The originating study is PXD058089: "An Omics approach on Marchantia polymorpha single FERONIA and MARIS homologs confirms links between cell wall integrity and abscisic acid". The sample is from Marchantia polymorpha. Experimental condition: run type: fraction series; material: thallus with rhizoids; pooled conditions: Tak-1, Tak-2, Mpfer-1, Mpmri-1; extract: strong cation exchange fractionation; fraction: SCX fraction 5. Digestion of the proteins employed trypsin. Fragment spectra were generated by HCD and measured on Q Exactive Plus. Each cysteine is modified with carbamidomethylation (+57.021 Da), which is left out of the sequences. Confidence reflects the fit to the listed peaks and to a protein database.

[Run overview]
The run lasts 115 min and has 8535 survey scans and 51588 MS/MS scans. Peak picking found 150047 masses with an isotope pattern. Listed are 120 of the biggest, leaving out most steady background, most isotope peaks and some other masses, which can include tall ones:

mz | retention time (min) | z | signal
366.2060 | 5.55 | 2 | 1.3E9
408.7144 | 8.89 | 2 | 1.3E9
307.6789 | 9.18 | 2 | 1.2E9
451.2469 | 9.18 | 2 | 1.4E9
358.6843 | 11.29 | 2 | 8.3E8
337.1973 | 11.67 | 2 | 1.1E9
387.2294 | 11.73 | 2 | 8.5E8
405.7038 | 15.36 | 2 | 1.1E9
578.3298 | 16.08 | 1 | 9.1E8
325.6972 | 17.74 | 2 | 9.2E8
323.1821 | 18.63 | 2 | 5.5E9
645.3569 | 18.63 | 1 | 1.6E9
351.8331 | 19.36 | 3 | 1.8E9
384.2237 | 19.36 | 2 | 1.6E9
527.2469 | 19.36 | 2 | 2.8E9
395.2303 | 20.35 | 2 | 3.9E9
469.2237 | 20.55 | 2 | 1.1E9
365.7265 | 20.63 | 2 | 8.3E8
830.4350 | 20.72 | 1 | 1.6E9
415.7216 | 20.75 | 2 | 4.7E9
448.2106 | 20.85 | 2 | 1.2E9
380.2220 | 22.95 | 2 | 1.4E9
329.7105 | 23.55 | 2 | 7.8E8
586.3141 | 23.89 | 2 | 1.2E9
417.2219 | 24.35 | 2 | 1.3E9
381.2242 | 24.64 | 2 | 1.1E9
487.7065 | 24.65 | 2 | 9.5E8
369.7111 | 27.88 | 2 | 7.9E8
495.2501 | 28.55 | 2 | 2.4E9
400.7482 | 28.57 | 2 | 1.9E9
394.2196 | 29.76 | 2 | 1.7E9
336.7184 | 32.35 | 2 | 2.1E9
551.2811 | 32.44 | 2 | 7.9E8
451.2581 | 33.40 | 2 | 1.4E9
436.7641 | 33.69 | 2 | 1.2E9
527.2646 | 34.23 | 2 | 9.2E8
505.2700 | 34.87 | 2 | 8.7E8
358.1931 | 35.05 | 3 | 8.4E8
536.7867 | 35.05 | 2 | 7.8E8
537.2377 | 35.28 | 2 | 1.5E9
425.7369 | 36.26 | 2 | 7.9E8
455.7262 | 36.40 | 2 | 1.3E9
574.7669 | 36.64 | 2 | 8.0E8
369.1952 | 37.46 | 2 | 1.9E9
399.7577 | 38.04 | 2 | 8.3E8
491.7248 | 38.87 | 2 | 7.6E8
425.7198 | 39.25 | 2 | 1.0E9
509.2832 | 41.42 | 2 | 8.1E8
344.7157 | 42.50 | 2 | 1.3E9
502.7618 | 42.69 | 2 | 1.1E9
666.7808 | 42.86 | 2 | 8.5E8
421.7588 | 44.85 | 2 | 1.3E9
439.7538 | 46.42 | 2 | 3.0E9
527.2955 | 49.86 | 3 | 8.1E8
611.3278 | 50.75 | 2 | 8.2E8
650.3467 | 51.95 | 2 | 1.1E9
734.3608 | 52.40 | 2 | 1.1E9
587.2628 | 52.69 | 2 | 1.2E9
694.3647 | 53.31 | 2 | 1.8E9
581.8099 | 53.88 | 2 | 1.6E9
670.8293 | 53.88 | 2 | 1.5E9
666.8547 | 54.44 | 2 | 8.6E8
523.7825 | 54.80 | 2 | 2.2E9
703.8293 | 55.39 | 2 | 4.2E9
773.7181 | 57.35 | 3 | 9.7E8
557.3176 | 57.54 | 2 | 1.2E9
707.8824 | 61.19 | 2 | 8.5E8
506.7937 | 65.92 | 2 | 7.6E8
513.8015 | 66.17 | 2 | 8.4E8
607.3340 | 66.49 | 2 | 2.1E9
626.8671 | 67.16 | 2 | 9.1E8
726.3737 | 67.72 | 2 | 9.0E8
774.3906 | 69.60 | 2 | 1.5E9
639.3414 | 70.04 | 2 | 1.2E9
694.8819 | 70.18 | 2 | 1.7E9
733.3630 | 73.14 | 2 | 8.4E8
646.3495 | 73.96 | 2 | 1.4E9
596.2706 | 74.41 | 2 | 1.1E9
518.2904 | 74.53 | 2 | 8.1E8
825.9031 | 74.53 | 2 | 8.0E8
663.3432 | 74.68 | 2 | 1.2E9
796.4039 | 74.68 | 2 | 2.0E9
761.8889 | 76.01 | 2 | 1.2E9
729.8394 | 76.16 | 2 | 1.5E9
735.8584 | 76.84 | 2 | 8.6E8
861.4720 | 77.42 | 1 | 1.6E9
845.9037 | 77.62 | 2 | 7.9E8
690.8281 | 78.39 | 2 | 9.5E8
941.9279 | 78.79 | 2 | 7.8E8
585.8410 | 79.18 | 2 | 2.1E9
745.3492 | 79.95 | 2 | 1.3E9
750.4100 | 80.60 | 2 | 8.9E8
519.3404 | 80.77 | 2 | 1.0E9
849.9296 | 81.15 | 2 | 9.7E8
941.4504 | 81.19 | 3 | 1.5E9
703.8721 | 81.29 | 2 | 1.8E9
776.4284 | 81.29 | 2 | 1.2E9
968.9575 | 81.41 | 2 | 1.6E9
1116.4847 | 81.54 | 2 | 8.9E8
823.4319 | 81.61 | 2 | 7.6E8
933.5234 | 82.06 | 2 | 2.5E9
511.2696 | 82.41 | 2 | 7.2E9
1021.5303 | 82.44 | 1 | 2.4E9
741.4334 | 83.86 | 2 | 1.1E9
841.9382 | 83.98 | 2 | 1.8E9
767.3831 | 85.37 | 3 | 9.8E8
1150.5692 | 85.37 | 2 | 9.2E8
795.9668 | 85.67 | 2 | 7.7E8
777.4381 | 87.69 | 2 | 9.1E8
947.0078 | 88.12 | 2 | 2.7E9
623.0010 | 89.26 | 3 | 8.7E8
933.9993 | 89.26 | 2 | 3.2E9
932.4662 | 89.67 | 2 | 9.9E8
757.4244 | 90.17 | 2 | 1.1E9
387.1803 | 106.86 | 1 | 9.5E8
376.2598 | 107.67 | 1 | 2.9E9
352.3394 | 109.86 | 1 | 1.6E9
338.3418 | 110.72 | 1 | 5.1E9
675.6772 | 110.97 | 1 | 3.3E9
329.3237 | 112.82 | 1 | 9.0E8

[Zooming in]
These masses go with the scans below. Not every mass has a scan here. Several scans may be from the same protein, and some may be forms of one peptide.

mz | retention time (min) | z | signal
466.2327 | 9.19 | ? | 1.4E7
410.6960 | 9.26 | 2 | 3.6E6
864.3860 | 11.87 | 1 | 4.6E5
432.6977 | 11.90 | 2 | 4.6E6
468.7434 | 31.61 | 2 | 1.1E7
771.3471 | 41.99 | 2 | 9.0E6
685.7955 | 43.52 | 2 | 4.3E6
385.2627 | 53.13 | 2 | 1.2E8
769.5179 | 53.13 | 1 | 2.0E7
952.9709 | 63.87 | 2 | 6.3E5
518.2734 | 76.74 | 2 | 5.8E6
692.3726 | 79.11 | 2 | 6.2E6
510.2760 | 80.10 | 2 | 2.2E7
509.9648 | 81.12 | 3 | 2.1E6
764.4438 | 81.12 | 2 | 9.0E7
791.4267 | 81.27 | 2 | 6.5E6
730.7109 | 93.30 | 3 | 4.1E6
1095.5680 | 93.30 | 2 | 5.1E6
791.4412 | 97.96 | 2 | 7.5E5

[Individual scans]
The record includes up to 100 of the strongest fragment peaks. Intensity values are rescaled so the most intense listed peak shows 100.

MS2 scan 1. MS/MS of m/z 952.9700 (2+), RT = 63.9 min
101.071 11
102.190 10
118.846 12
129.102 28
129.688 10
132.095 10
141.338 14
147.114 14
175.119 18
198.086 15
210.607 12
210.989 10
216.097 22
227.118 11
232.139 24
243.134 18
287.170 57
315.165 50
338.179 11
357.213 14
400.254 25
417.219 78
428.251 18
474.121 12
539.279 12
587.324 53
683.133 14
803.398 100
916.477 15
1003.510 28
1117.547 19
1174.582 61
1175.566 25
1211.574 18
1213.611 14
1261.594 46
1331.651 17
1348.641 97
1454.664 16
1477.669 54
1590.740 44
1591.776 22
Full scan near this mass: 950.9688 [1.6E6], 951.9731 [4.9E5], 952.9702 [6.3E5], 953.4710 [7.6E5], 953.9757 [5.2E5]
Assigned peaks: 803.398 (y8) | 1348.641 (y14) | 417.219 (y4) | 1174.582 (y12) | 287.170 (a4) | 1477.669 (y15) | 587.324 (y6) | 315.165 (b4) | 1261.594 (y13) | 1590.740 (y16) | 1003.510 (y10) | 400.254 (a5) | 232.139 (y2) | 216.097 (b3) | 1117.547 (y11) | 243.134 (internal-LE) | 428.251 (b5) | 175.119 (y1) | 198.086 (b3-H2O) | 916.477 (y9) | 357.213 (internal-SGVL) | 539.279 (b6-H2O) | 101.071 (imm(Q))
Candidates, best first:
#1 ASGVLESSGNSISEGIGQGR - near certain, 99%
Source protein: Cysteine synthase 1 (AXG93_531s1150, A0A176VQG0)

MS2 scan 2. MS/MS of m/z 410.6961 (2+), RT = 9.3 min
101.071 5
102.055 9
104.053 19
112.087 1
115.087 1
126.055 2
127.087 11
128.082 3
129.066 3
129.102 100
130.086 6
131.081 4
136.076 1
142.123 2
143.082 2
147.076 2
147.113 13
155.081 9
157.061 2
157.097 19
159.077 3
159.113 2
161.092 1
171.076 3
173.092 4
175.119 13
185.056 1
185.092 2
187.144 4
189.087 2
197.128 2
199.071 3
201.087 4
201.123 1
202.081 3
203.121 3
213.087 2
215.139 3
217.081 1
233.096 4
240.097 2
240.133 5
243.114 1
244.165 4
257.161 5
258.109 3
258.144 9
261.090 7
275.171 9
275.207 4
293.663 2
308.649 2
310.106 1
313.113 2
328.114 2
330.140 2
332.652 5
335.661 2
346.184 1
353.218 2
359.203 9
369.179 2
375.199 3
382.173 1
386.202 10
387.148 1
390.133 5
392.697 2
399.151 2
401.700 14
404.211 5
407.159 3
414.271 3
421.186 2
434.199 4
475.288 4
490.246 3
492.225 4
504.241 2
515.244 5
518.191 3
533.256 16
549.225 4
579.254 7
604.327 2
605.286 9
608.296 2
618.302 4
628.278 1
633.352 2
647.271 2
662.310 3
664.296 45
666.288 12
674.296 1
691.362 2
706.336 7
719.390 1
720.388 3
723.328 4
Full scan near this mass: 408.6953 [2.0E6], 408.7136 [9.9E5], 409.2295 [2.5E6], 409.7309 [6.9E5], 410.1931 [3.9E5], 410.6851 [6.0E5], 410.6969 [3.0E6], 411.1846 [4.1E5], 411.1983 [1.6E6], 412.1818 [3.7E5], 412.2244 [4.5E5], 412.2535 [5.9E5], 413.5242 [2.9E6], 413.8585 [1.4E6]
Assigned peaks: 129.102 (a2) | 664.296 (y5) | 104.053 (imm(M)) | 157.097 (b2) | 533.256 (y4) | 147.113 (y1) | 386.202 (y3-H2O) | 258.144 (y2-NH3) | 102.055 (imm(E)) | 275.171 (y2) | 261.090 (internal-ME) | 130.086 (y1-NH3) | 101.071 (imm(Q)) | 404.211 (y3) | 515.244 (y4-H2O) | 390.133 (internal-MEE) | 332.652 (y5++) | 257.161 (y2-H2O) | 233.096 (internal-ME-CO) | 258.109 (internal-EQ) | 518.191 (internal-MEEQ) | 647.271 (y5-NH3) | 240.097 (internal-EQ-H2O) | 387.148 (internal-EEQ)
Candidates, best first:
#1 GVMEEQK - very likely, 90%
Source protein: Signal recognition particle subunit SRP68 (Mp_1g14730, A0AAF6AQ81)

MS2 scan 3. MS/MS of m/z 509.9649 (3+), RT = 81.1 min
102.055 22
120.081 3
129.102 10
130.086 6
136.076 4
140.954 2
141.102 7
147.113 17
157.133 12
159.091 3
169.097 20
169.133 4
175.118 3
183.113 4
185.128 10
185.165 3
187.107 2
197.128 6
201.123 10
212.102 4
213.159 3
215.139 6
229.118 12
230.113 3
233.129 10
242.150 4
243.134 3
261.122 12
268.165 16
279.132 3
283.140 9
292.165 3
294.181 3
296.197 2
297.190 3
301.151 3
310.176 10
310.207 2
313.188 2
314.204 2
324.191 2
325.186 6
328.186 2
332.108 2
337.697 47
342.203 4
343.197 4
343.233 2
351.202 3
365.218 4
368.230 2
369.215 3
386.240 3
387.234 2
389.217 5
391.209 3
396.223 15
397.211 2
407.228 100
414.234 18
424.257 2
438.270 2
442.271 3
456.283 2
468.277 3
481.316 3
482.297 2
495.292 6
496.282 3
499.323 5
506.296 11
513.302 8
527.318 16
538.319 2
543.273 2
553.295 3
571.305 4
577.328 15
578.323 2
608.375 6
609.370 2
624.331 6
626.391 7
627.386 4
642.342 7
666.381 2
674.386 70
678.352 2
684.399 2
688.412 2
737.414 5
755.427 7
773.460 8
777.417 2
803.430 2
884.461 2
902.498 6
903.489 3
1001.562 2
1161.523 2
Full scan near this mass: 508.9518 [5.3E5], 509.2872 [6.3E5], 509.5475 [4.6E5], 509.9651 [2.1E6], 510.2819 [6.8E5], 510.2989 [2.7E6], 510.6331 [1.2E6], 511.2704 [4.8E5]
Assigned peaks: 407.228 (y3) | 674.386 (y6) | 337.697 (y6++) | 102.055 (imm(E)) | 169.097 (internal-PA) | 414.234 (b5) | 147.113 (y1) | 527.318 (b6) | 268.165 (internal-VPA) | 396.223 (b5-H2O) | 577.328 (y5) | 157.133 (a2) | 229.118 (internal-VE) | 261.122 (internal-PY) | 506.296 (y4) | 185.128 (b2) | 201.123 (internal-VE-CO) | 233.129 (internal-PY-CO) | 129.102 (y1-H2O) | 310.176 (y2) | 773.460 (y7) | 626.391 (b7) | 755.427 (b8) | 141.102 (internal-PA-CO) | 130.086 (y1-NH3) | 902.498 (y8) | 608.375 (b7-H2O) | 215.139 (internal-TL) | 197.128 (internal-VP) | 389.217 (y3-H2O) | 737.414 (b8-H2O) | 499.323 (a6) | 212.102 (internal-GAT-H2O) | 365.218 (internal-PAVP) | 169.133 (internal-VP-CO) | 342.203 (internal-LVE) | 343.197 (internal-GATL) | 242.150 (b3) | 136.076 (imm(Y)) | 301.151 (internal-AGAT) | 386.240 (a5) | 230.113 (internal-GAT) | 185.165 (internal-LV-CO) | 292.165 (y2-H2O) | 213.159 (internal-LV) | 314.204 (internal-TLV) | 387.234 (y7++) | 1001.562 (y9) | 296.197 (internal-TLV-H2O) | 328.186 (internal-VEV) | 313.188 (b4) | 324.191 (internal-LVE-H2O) | 397.211 (internal-EVPA)
Candidates, best first:
#1 IAGATLVEVPAVPYK - near certain, 99%
Source protein: Cysteine synthase 1 (AXG93_531s1150, A0A176VQG0)

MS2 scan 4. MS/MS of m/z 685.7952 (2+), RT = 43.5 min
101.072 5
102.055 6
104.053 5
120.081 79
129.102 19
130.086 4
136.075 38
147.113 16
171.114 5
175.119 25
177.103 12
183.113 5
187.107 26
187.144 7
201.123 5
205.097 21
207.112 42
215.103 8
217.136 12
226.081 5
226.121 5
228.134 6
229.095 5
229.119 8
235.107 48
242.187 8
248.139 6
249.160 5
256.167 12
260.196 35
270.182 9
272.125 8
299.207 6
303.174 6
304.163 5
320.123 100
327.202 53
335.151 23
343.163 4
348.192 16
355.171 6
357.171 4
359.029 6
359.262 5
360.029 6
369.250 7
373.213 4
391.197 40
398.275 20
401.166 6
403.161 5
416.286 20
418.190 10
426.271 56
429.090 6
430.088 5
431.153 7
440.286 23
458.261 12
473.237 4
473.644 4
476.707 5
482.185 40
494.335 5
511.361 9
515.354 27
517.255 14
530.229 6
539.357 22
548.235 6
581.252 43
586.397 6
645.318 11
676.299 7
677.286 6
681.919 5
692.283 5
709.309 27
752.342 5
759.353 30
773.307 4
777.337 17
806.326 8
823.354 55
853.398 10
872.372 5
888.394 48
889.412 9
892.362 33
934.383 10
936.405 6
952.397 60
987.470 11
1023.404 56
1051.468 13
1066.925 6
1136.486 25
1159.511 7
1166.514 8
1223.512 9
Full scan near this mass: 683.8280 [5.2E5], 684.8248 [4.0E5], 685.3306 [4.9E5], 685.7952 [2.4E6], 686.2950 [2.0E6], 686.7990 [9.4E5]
Assigned peaks: 320.123 (b3) | 120.081 (imm(F)) | 952.397 (y7) | 823.354 (y6) | 888.394 (y7-CH4SO) | 581.252 (y4) | 482.185 (y3) | 759.353 (y6-CH4SO) | 709.309 (y5) | 175.119 (y1) | 335.151 (y2) | 205.097 (b2) | 517.255 (y4-CH4SO) | 1051.468 (y8) | 177.103 (a2) | 645.318 (y5-CH4SO) | 987.470 (y8-CH4SO) | 418.190 (y3-CH4SO) | 934.383 (y7-H2O) | 1223.512 (y10) | 889.412 (b8) | 806.326 (y6-NH3) | 272.125 (internal-GDV) | 1159.511 (y10-CH4SO) | 401.166 (internal-GDVE) | 548.235 (b5) | 102.055 (imm(E)) | 530.229 (b5-H2O) | 677.286 (precursor-NH3++) | 692.283 (y5-NH3) | 101.072 (imm(Q)) | 104.053 (imm(M)) | 872.372 (b8-NH3) | 343.163 (internal-VEN) | 773.307 (b7-NH3)
Candidates, best first:
#1 FGDVENQVM[Oxidation]CR - near certain, 99%
Source protein: Signal recognition particle subunit SRP68 (Mp_1g14730, A0AAF6AQ81)

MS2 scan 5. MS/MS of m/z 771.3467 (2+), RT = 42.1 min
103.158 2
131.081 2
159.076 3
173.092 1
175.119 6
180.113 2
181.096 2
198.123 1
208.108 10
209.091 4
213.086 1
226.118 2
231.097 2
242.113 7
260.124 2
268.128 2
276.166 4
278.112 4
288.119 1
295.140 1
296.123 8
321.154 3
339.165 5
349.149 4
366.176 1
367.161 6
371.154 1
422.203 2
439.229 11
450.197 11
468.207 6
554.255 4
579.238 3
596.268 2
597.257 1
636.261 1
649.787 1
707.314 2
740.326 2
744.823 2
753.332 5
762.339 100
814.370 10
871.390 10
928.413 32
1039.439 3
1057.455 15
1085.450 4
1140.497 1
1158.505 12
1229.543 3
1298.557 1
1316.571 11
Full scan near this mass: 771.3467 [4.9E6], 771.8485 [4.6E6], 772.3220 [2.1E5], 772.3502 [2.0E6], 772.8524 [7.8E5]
Assigned peaks: 762.339 (precursor-H2O++) | 928.413 (y8) | 1057.455 (y9) | 1158.505 (y10) | 439.229 (y3) | 1316.571 (y12) | 208.108 (b2-H2O) | 814.370 (y6) | 871.390 (y7) | 296.123 (b3-NH3) | 242.113 (internal-SAT-H2O) | 367.161 (b4-NH3) | 468.207 (b5-NH3) | 175.119 (y1) | 1085.450 (b11-H2O) | 276.166 (y2) | 554.255 (y4) | 209.091 (b2-NH3) | 1039.439 (y9-H2O) | 1229.543 (y11) | 159.076 (internal-SA) | 260.124 (internal-SAT) | 131.081 (internal-SA-CO) | 707.314 (y13++) | 231.097 (internal-TE) | 596.268 (b6-H2O) | 226.118 (b2) | 422.203 (y3-NH3) | 288.119 (internal-TEG) | 649.787 (y12-H2O++) | 198.123 (a2) | 173.092 (internal-AT) | 1140.497 (y10-H2O) | 295.140 (b3-H2O) | 1298.557 (y12-H2O) | 213.086 (internal-TE-H2O) | 366.176 (b4-H2O)
Candidates, best first:
#1 QPSATEGGPYDYTR - near certain, 99%
Source protein: Cystathionine beta-lyase, chloroplastic (Mp_1g04580, A0AAF6ALH7)

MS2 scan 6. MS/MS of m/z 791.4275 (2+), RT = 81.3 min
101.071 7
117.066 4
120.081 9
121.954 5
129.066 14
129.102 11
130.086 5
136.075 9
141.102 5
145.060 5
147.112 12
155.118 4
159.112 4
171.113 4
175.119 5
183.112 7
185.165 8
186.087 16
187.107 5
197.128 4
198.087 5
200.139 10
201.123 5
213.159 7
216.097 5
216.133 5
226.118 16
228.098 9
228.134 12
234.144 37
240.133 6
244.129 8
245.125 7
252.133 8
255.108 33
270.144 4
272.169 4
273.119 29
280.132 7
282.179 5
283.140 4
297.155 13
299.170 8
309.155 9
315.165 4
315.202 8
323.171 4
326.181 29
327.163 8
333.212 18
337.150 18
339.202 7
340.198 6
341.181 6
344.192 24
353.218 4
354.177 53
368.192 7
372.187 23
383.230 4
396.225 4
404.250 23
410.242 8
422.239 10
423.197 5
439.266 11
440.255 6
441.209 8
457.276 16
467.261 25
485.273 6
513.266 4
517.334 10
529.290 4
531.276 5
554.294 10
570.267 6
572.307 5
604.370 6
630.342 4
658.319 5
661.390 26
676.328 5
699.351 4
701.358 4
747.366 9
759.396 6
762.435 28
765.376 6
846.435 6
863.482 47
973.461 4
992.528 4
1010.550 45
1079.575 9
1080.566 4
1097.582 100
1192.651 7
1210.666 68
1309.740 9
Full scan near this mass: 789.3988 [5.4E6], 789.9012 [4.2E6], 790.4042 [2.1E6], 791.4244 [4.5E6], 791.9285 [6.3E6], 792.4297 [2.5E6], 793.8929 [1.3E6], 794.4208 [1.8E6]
Assigned peaks: 1097.582 (y11) | 1210.666 (y12) | 354.177 (b5-H2O) | 863.482 (y9) | 1010.550 (y10) | 234.144 (y2) | 255.108 (b4-H2O) | 273.119 (b4) | 762.435 (y8) | 661.390 (y7) | 467.261 (b6-H2O) | 344.192 (a5) | 372.187 (b5) | 404.250 (y4) | 333.212 (y3) | 226.118 (internal-GSV-H2O) | 457.276 (a6) | 186.087 (b3) | 129.066 (b2) | 147.112 (y1) | 129.102 (y1-H2O) | 554.294 (b7-H2O) | 517.334 (y5) | 1079.575 (y11-H2O) | 120.081 (imm(F)) | 1309.740 (y13) | 244.129 (internal-GSV) | 315.202 (y3-H2O) | 185.165 (internal-VL-CO) | 183.112 (internal-LS-H2O) | 101.071 (a2) | 1192.651 (y12-H2O) | 245.125 (a4) | 213.159 (internal-VL) | 604.370 (y6) | 485.273 (b6) | 187.107 (internal-SV) | 216.133 (y2-H2O) | 572.307 (b7) | 201.123 (internal-LS) | 130.086 (y1-NH3) | 198.087 (internal-AGS-H2O) | 216.097 (internal-AGS) | 145.060 (internal-GS) | 315.165 (internal-AGSV) | 1080.566 (y11-NH3) | 701.358 (b8-H2O) | 117.066 (internal-GS-CO) | 159.112 (internal-SV-CO) | 171.113 (internal-AV)
Candidates, best first:
#1 GAGSVLSFTTGSLAVSK - near certain, 99%
Source protein: Cystathionine beta-lyase, chloroplastic (Mp_1g04580, A0AAF6ALH7)

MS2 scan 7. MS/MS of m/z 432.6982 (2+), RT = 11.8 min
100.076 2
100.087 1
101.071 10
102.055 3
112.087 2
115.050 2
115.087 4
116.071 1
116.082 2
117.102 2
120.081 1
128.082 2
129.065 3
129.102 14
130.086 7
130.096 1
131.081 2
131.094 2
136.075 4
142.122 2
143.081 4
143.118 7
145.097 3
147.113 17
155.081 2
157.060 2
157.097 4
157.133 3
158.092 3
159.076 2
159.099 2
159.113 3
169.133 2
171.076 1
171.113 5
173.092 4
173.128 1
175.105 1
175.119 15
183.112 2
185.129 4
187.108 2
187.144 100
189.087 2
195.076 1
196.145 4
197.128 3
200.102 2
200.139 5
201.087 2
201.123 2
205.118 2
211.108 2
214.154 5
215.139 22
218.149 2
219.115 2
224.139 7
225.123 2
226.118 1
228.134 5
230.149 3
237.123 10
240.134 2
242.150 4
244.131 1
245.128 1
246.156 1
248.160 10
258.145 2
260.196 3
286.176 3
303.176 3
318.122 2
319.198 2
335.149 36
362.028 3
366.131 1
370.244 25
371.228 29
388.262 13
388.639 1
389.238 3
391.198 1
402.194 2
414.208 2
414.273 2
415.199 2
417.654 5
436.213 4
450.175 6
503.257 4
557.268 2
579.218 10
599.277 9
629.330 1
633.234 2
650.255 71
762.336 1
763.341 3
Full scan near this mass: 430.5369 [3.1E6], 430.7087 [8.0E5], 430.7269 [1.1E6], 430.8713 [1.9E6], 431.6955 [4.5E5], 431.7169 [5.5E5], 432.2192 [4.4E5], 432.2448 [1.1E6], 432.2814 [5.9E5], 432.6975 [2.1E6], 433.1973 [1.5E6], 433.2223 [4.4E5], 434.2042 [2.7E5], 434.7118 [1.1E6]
Assigned peaks: 187.144 (a2) | 650.255 (y5) | 335.149 (y2) | 215.139 (b2) | 175.119 (y1) | 579.218 (y4) | 450.175 (y3) | 185.129 (internal-LA) | 173.092 (internal-AE-CO) | 763.341 (y6) | 102.055 (imm(E)) | 197.128 (b2-H2O) | 157.133 (internal-LA-CO) | 158.092 (y1-NH3) | 286.176 (b3) | 201.087 (internal-AE) | 633.234 (y5-NH3) | 318.122 (y2-NH3) | 112.087 (imm(R-NH3))
Candidates, best first:
#1 TLAEDCR - near certain, 99%
Source protein: Signal recognition particle subunit SRP68 (Mp_1g14730, A0AAF6AQ81)

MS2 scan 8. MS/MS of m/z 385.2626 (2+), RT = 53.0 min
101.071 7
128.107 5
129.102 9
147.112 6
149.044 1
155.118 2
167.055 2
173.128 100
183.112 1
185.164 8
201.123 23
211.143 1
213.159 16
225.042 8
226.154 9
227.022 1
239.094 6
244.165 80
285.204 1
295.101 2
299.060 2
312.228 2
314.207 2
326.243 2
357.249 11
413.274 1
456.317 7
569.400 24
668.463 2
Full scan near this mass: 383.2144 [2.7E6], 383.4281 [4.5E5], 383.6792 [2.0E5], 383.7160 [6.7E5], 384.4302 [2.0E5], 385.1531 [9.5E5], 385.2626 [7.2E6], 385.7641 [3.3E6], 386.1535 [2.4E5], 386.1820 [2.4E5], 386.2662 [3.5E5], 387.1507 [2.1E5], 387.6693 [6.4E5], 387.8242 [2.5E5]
Assigned peaks: 173.128 (a2) | 244.165 (y2) | 569.400 (y5) | 201.123 (b2) | 213.159 (internal-VI) | 357.249 (y3) | 129.102 (y1-H2O) | 226.154 (y2-H2O) | 185.164 (internal-VI-CO) | 456.317 (y4) | 147.112 (y1) | 326.243 (internal-IVI) | 314.207 (b3) | 312.228 (internal-VIV) | 668.463 (y6) | 285.204 (y5++) | 211.143 (internal-IP) | 183.112 (b2-H2O) | 413.274 (b4)
Candidates, best first:
#1 TVIVIPK - near certain, 99%
Source protein: Cysteine synthase 1 (AXG93_531s1150, A0A176VQG0)

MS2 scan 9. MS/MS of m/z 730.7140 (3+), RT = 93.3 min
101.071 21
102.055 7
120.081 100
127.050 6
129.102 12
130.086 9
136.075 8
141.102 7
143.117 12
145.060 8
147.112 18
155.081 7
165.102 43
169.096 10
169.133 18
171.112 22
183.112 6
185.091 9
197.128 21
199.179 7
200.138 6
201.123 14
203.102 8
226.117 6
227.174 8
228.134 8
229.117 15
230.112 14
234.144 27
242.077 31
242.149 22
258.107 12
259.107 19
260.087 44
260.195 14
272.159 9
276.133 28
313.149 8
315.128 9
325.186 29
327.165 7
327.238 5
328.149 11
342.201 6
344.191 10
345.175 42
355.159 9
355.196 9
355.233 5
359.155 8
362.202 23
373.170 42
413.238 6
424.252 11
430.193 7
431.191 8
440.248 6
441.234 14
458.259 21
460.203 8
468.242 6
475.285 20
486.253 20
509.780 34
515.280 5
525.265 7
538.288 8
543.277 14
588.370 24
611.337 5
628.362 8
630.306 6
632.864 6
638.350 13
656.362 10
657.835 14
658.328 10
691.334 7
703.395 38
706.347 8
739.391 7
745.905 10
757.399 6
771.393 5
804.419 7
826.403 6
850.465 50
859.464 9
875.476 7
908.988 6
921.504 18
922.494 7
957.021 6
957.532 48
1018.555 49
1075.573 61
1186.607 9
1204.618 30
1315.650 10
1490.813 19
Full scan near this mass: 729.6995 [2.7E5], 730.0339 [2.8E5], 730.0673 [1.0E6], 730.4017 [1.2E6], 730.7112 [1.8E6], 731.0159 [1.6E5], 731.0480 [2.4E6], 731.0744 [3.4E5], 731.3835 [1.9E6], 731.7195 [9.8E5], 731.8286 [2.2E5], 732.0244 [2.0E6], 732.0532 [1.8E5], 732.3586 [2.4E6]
Assigned peaks: 120.081 (imm(F)) | 1075.573 (y10) | 850.465 (y7) | 1018.555 (y9) | 260.087 (b3) | 373.170 (b4) | 345.175 (y3-NH3) | 703.395 (y6) | 509.780 (y9++) | 242.077 (b3-H2O) | 1204.618 (y11) | 234.144 (y2) | 588.370 (y5) | 362.202 (y3) | 242.149 (internal-LQ) | 171.112 (internal-LG) | 458.259 (y4-NH3) | 101.071 (imm(Q)) | 486.253 (b5) | 475.285 (y4) | 921.504 (y8) | 147.112 (y1) | 229.117 (internal-DL) | 230.112 (internal-TQ) | 201.123 (internal-DL-CO) | 657.835 (y12-H2O++) | 543.277 (b6) | 638.350 (b7-H2O) | 143.117 (internal-LG-CO) | 258.107 (internal-QE) | 129.102 (y1-H2O) | 1315.650 (y12-NH3) | 169.096 (internal-PA) | 658.328 (y12-NH3++) | 656.362 (b7) | 344.191 (y3-H2O) | 130.086 (y1-NH3) | 1186.607 (y11-H2O) | 355.159 (b4-H2O) | 272.159 (internal-GLT) | 315.128 (internal-QEG) | 185.091 (internal-TT-H2O) | 538.288 (y10++) | 460.203 (internal-TTQE) | 628.362 (a7) | 359.155 (internal-TQE) | 431.191 (internal-PAFD) | 203.102 (internal-TT) | 227.174 (internal-LL) | 145.060 (b2) | 141.102 (internal-PA-CO) | 199.179 (internal-LL-CO) | 525.265 (b6-H2O) | 155.081 (internal-GP) | 102.055 (imm(E)) | 739.391 (b8-H2O) | 757.399 (b8) | 127.050 (b2-H2O) | 226.117 (internal-GPA) | 342.201 (internal-DLL) | 468.242 (b5-H2O) | 957.021 (y18-H2O++) | 355.233 (internal-LLQ) | 515.280 (a6)
Candidates, best first:
#1 GSDLLGLTTQEGPAFDLLQSK - near certain, 99%
Source protein: Signal recognition particle subunit SRP68 (Mp_1g14730, A0AAF6AQ81)

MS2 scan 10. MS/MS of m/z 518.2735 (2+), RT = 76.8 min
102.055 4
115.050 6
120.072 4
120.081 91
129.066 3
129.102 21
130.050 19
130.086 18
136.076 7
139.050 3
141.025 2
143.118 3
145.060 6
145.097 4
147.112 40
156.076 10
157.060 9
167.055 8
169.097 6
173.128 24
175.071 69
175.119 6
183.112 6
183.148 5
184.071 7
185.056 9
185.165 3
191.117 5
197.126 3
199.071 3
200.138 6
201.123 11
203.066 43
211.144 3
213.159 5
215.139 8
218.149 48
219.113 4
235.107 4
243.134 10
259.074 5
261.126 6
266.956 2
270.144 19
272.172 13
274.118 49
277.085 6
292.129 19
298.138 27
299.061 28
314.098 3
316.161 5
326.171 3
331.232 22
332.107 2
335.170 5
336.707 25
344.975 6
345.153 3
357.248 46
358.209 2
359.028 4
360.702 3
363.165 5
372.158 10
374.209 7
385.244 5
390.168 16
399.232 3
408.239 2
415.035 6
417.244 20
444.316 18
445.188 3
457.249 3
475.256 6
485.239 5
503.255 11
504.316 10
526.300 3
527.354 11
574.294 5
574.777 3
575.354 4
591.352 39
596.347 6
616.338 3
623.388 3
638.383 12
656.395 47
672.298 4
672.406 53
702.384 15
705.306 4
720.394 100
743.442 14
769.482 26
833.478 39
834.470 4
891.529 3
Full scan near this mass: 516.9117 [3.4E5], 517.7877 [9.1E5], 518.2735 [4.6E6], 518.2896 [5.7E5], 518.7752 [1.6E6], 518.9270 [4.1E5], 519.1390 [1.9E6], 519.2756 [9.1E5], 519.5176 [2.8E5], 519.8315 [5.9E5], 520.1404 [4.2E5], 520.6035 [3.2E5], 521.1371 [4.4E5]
Assigned peaks: 720.394 (y6) | 175.071 (a2) | 218.149 (y2) | 656.395 (y6-CH4SO) | 203.066 (b2) | 147.112 (y1) | 591.352 (y5) | 833.478 (y7) | 298.138 (b3-H2O) | 769.482 (y7-CH4SO) | 331.232 (y3) | 129.102 (y1-H2O) | 417.244 (y7++) | 130.086 (y1-NH3) | 444.316 (y4) | 390.168 (internal-LEM[Oxidation]) | 702.384 (y6-H2O) | 201.123 (y2-NH3) | 527.354 (y5-CH4SO) | 503.255 (internal-LEM[Oxidation]L) | 372.158 (internal-LEM[Oxidation]-H2O) | 185.056 (b2-H2O) | 374.209 (internal-M[Oxidation]LL) | 200.138 (y2-H2O) | 385.244 (y7-CH4SO++) | 705.306 (b6) | 102.055 (imm(E)) | 445.188 (b4) | 360.702 (y6++) | 408.239 (y7-H2O++)
Candidates, best first:
#1 DSLEM[Oxidation]LLAK - near certain, 99%
Source protein: Cystathionine beta-lyase, chloroplastic (Mp_1g04580, A0AAF6ALH7)
Likely also present: GSFAPAFPLK (2+), giving 145.060 (b2) | 292.129 (b3) | 357.248 (y3) | 363.165 (b4) | 504.316 (y4) | 575.354 (y5) | 672.406 (y6) | 743.442 (y7)

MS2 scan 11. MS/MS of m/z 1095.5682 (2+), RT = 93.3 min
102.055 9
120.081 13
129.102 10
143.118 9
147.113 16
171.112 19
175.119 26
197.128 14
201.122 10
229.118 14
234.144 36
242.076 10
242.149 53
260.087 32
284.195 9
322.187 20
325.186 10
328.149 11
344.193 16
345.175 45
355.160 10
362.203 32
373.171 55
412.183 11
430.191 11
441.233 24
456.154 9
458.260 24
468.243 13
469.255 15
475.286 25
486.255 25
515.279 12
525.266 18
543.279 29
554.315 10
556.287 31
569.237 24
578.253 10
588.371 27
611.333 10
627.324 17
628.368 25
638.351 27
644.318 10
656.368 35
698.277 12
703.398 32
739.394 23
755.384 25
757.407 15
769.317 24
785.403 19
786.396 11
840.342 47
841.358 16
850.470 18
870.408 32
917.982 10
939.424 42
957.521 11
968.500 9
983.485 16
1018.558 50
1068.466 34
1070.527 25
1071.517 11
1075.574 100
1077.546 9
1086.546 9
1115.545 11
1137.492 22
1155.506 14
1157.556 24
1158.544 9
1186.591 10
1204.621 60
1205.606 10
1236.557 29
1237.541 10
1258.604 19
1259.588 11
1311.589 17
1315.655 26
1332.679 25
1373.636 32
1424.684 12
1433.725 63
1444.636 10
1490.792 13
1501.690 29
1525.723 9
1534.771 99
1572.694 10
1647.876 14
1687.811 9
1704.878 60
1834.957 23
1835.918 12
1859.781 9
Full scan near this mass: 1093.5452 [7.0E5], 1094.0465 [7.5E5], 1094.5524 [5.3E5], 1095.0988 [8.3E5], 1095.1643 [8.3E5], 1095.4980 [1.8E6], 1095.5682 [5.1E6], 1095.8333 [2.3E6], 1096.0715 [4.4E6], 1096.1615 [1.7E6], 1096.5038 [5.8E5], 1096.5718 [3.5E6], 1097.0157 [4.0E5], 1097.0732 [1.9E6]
The same neutral mass as scan 9, in a different charge state and at about the same time. Shared peaks include scan 9's y3, y4, y5, y6, y7, y9, y10 and y11.
Assigned peaks: 1075.574 (y10) | 1534.771 (y14) | 1433.725 (y13) | 1204.621 (y11) | 1704.878 (y16) | 373.171 (b4) | 242.149 (internal-LQ) | 1018.558 (y9) | 345.175 (y3-NH3) | 234.144 (y2) | 362.203 (y3) | 703.398 (y6) | 260.087 (b3) | 543.279 (b6) | 638.351 (b7-H2O) | 588.371 (y5) | 1315.655 (y12-NH3) | 1332.679 (y12) | 475.286 (y4) | 486.255 (b5) | 458.260 (y4-NH3) | 739.394 (b8-H2O) | 171.112 (internal-LG) | 525.266 (b6-H2O) | 850.470 (y7) | 147.113 (y1) | 344.193 (y3-H2O) | 757.407 (b8) | 229.118 (internal-DL) | 468.243 (b5-H2O) | 120.081 (imm(F)) | 515.279 (a6) | 412.183 (internal-QEGP) | 957.521 (y18-NH3++) | 242.076 (b3-H2O) | 355.160 (b4-H2O) | 129.102 (y1-H2O) | 201.122 (internal-DL-CO) | 143.118 (internal-LG-CO) | 102.055 (imm(E)) | 284.195 (internal-LLG) | 968.500 (b10-H2O)
Candidates, best first:
#1 GSDLLGLTTQEGPAFDLLQSK - near certain, 99%
Source protein: Signal recognition particle subunit SRP68 (Mp_1g14730, A0AAF6AQ81)

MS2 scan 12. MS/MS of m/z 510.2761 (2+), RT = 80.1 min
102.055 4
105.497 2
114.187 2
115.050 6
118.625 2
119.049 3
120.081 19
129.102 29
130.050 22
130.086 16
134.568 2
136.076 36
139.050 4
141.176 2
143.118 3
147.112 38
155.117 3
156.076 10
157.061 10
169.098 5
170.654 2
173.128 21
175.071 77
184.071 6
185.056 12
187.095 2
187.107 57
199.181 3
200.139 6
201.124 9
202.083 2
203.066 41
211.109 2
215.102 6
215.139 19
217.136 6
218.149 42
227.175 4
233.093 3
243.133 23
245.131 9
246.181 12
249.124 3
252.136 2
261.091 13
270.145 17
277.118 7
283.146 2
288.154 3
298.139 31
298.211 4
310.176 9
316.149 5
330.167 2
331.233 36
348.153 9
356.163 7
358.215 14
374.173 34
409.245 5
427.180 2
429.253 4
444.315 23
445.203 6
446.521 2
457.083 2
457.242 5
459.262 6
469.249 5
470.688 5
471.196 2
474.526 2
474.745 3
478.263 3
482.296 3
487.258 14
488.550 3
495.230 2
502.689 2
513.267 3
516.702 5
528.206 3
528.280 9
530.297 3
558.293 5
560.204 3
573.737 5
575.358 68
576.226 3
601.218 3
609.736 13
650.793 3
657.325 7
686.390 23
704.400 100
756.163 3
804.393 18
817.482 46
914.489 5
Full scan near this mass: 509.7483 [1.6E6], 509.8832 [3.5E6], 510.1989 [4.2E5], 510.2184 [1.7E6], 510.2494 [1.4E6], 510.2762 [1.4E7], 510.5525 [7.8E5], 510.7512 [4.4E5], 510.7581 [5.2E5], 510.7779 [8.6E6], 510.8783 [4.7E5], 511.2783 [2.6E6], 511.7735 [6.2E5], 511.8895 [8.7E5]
Relative to scan 10, the neutral mass is about 15.99 Da lighter. Shared peaks include that scan's b2, y1, y2, y3 and y4. Shifted by that mass, divided by the ion's charge: that scan's y5 to 575.358, y6 to 704.400, y7 to 817.482, y7++ to 409.245.
Assigned peaks: 704.400 (y6) | 175.071 (a2) | 575.358 (y5) | 817.482 (y7) | 218.149 (y2) | 203.066 (b2) | 147.112 (y1) | 331.233 (y3) | 374.173 (internal-LEM) | 298.139 (b3-H2O) | 129.102 (y1-H2O) | 444.315 (y4) | 686.390 (y6-H2O) | 243.133 (internal-LE) | 215.139 (internal-LE-CO) | 130.086 (y1-NH3) | 487.258 (internal-LEML) | 358.215 (internal-MLL) | 261.091 (internal-EM) | 185.056 (b2-H2O) | 201.124 (y2-NH3) | 245.131 (internal-ML) | 356.163 (internal-LEM-H2O) | 200.139 (y2-H2O) | 217.136 (internal-ML-CO) | 316.149 (b3) | 409.245 (y7++) | 102.055 (imm(E)) | 227.175 (internal-LL) | 429.253 (internal-MLLA) | 298.211 (internal-LLA) | 233.093 (internal-EM-CO) | 576.226 (b5) | 288.154 (a3) | 199.181 (internal-LL-CO) | 427.180 (b4-H2O) | 330.167 (internal-SLE)
Candidates, best first:
#1 DSLEMLLAK - near certain, 99%
Source protein: Cystathionine beta-lyase, chloroplastic (Mp_1g04580, A0AAF6ALH7)

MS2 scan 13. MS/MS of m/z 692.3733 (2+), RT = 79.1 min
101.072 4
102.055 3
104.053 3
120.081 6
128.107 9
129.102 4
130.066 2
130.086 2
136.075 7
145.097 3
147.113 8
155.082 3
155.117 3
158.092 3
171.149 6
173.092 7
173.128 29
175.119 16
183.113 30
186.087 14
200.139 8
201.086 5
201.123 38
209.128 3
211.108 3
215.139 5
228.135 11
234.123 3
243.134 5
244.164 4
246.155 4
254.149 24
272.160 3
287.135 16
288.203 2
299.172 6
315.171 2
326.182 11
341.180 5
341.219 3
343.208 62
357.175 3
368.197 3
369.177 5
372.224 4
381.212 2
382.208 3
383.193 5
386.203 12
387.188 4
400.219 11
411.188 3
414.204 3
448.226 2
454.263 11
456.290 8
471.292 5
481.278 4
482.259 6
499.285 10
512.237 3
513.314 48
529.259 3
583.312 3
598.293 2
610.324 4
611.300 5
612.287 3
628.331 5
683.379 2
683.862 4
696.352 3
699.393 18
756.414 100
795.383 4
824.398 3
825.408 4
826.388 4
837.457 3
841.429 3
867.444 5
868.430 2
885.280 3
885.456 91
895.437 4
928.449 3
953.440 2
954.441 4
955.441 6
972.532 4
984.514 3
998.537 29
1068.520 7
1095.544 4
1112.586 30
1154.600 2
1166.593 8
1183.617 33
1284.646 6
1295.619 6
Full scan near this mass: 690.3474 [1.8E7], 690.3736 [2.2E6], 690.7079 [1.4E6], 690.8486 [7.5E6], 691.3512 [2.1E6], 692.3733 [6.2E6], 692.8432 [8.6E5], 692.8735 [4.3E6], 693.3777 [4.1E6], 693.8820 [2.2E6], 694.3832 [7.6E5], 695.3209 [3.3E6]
Assigned peaks: 756.414 (y7) | 885.456 (y8) | 343.208 (y3) | 513.314 (y5) | 201.123 (b2) | 1183.617 (y11) | 1112.586 (y10) | 183.113 (b2-H2O) | 998.537 (y9) | 173.128 (a2) | 254.149 (b3-H2O) | 699.393 (y6) | 175.119 (y1) | 287.135 (internal-TAN) | 186.087 (internal-AN) | 386.203 (b4) | 400.219 (internal-TANL) | 326.182 (y3-NH3) | 228.135 (internal-NL) | 499.285 (b5) | 456.290 (y4) | 1166.593 (y11-NH3) | 200.139 (internal-NL-CO) | 173.092 (internal-TA) | 299.172 (internal-ANL) | 482.259 (b5-NH3) | 369.177 (b4-NH3) | 867.444 (y8-H2O) | 243.134 (internal-LE) | 215.139 (internal-LE-CO) | 611.300 (b6-NH3) | 471.292 (a5) | 628.331 (b6) | 246.155 (y2) | 683.862 (precursor-NH3++) | 244.164 (a3) | 610.324 (b6-H2O) | 481.278 (b5-H2O) | 357.175 (internal-NLE) | 145.097 (internal-TA-CO) | 928.449 (b9) | 158.092 (y1-NH3) | 272.160 (b3) | 102.055 (imm(E)) | 583.312 (y11-H2O++) | 155.082 (internal-TA-H2O) | 868.430 (y8-NH3)
Candidates, best first:
#1 VTANLEGWGLPAR - near certain, 99%
Source protein: Cysteine synthase 1 (AXG93_531s1150, A0A176VQG0)

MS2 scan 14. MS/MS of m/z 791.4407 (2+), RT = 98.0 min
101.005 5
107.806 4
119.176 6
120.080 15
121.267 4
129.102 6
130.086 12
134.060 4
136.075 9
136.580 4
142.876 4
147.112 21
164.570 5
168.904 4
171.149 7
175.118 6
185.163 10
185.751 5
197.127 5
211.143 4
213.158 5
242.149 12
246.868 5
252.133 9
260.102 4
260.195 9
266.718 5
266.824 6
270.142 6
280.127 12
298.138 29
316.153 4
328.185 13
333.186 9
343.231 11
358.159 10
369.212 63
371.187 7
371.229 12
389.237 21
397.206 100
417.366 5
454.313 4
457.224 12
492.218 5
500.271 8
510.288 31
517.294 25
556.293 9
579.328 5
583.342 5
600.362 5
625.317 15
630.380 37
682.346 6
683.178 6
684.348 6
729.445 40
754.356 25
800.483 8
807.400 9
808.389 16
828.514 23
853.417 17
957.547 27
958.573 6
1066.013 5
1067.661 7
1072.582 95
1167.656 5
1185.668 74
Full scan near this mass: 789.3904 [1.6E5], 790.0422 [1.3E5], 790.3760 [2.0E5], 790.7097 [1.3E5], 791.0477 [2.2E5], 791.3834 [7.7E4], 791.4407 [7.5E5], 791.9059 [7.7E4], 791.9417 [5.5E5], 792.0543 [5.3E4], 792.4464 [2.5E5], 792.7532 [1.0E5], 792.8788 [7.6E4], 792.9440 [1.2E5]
Assigned peaks: 397.206 (b4) | 1072.582 (y9) | 1185.668 (y10) | 369.212 (a4) | 729.445 (y6) | 630.380 (y5) | 510.288 (b5) | 298.138 (b3) | 957.547 (y8) | 517.294 (y4) | 754.356 (b7) | 828.514 (y7) | 389.237 (y3) | 147.112 (y1) | 853.417 (b8) | 625.317 (b6) | 328.185 (internal-VLD) | 371.229 (y3-H2O) | 130.086 (y1-NH3) | 457.224 (internal-VLDE) | 280.127 (b3-H2O) | 242.149 (internal-LQ) | 185.163 (internal-VL-CO) | 358.159 (internal-LDE) | 260.195 (y2) | 500.271 (y4-NH3) | 371.187 (internal-LQE) | 270.142 (a3) | 129.102 (y1-H2O) | 1167.656 (y10-H2O) | 213.158 (internal-VL)
Candidates, best first:
#1 [Gln->pyro-Glu]-QSVVLDEVVLQELK - near certain, 99%
Source protein: Signal recognition particle subunit SRP68 (Mp_1g14730, A0AAF6AQ81)

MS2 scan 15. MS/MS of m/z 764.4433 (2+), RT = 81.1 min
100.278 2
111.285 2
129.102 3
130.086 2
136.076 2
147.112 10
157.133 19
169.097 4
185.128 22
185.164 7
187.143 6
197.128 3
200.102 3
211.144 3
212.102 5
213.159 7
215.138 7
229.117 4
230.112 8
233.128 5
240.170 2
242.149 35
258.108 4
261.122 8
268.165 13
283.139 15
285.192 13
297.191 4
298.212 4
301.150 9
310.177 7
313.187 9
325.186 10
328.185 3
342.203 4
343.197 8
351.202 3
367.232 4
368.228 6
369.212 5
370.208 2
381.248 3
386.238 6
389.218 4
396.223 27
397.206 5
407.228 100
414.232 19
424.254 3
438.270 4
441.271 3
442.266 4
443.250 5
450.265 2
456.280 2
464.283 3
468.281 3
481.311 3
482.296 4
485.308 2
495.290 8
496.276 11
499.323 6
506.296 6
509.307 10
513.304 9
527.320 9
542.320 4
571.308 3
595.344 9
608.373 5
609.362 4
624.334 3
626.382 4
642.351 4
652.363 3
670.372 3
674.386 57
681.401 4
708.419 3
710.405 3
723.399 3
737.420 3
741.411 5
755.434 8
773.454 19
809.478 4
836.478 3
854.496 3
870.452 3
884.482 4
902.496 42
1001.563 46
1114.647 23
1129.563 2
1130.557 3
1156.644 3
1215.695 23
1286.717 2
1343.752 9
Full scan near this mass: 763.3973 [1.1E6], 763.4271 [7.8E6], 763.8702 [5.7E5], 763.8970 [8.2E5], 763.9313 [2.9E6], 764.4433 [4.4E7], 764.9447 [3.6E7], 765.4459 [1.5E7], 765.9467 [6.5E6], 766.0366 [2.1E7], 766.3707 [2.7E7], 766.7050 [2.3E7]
Same neutral mass as scan 3, at another charge and at about the same time. The peaks in common include scan 3's y1, y2, y3, y4, y6, y7, y8 and y9.
Assigned peaks: 407.228 (y3) | 674.386 (y6) | 1001.563 (y9) | 902.496 (y8) | 242.149 (b3) | 396.223 (b5-H2O) | 1114.647 (y10) | 1215.695 (y11) | 185.128 (b2) | 773.454 (y7) | 414.232 (b5) | 157.133 (a2) | 268.165 (internal-VPA) | 285.192 (a4) | 147.112 (y1) | 509.307 (b6-H2O) | 313.187 (b4) | 527.320 (b6) | 301.150 (internal-AGAT) | 1343.752 (y13) | 755.434 (b8) | 343.197 (internal-GATL) | 261.122 (internal-PY) | 230.112 (internal-GAT) | 213.159 (internal-LV) | 215.138 (internal-TL) | 185.164 (internal-LV-CO) | 310.177 (y2) | 386.238 (a5) | 506.296 (y4) | 187.143 (internal-TL-CO) | 499.323 (a6) | 608.373 (b7-H2O) | 233.128 (internal-PY-CO) | 212.102 (internal-GAT-H2O) | 397.206 (internal-EVPA) | 443.250 (internal-TLVE) | 389.218 (y3-H2O) | 229.117 (internal-VE) | 367.232 (internal-VPAV) | 169.097 (internal-PA) | 342.203 (internal-LVE) | 884.482 (y8-H2O) | 626.382 (b7) | 328.185 (internal-VEV) | 200.102 (internal-AGA) | 737.420 (b8-H2O) | 129.102 (y1-H2O) | 836.478 (b9-H2O) | 197.128 (internal-VP) | 441.271 (internal-LVEV) | 854.496 (b9) | 136.076 (imm(Y)) | 130.086 (y1-NH3)
Candidates, best first:
#1 IAGATLVEVPAVPYK - near certain, 99%
Source protein: Cysteine synthase 1 (AXG93_531s1150, A0A176VQG0)

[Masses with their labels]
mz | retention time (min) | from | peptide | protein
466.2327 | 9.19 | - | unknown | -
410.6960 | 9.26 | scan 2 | GVMEEQK | Signal recognition particle subunit SRP68 (A0AAF6AQ81)
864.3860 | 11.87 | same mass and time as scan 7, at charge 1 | TLAEDCR | Signal recognition particle subunit SRP68 (A0AAF6AQ81)
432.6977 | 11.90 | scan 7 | TLAEDCR | Signal recognition particle subunit SRP68 (A0AAF6AQ81)
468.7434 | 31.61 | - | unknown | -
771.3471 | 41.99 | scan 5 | QPSATEGGPYDYTR | Cystathionine beta-lyase, chloroplastic (A0AAF6ALH7)
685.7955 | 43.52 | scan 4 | FGDVENQVM[Oxidation]CR | Signal recognition particle subunit SRP68 (A0AAF6AQ81)
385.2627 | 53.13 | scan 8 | TVIVIPK | Cysteine synthase 1 (A0A176VQG0)
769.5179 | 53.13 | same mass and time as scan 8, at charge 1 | TVIVIPK | Cysteine synthase 1 (A0A176VQG0)
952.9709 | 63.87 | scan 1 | ASGVLESSGNSISEGIGQGR | Cysteine synthase 1 (A0A176VQG0)
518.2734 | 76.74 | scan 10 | DSLEM[Oxidation]LLAK | Cystathionine beta-lyase, chloroplastic (A0AAF6ALH7)
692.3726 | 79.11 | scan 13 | VTANLEGWGLPAR | Cysteine synthase 1 (A0A176VQG0)
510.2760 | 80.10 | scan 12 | DSLEMLLAK | Cystathionine beta-lyase, chloroplastic (A0AAF6ALH7)
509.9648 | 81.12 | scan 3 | IAGATLVEVPAVPYK | Cysteine synthase 1 (A0A176VQG0)
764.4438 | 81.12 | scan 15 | IAGATLVEVPAVPYK | Cysteine synthase 1 (A0A176VQG0)
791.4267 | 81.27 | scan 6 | GAGSVLSFTTGSLAVSK | Cystathionine beta-lyase, chloroplastic (A0AAF6ALH7)
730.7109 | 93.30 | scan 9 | GSDLLGLTTQEGPAFDLLQSK | Signal recognition particle subunit SRP68 (A0AAF6AQ81)
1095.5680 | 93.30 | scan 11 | GSDLLGLTTQEGPAFDLLQSK | Signal recognition particle subunit SRP68 (A0AAF6AQ81)
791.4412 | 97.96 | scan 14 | [Gln->pyro-Glu]-QSVVLDEVVLQELK | Signal recognition particle subunit SRP68 (A0AAF6AQ81)

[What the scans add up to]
- Scans 1, 3, 8, 13 and 15: 4 peptides of Cysteine synthase 1 (AXG93_531s1150, A0A176VQG0). These scans cover residues 188-194, 206-220 and 319-351 of its 458 residues.
- Scans 2, 4, 7, 9, 11 and 14: 5 peptides of Signal recognition particle subunit SRP68 (Mp_1g14730, A0AAF6AQ81). These scans cover residues 184-194, 218-238, 465-485 and 495-501 of its 601 residues.
- Scans 5, 6, 10 and 12: 3 peptides of Cystathionine beta-lyase, chloroplastic (Mp_1g04580, A0AAF6ALH7). These scans cover residues 106-119, 126-134 and 365-381 of its 454 residues.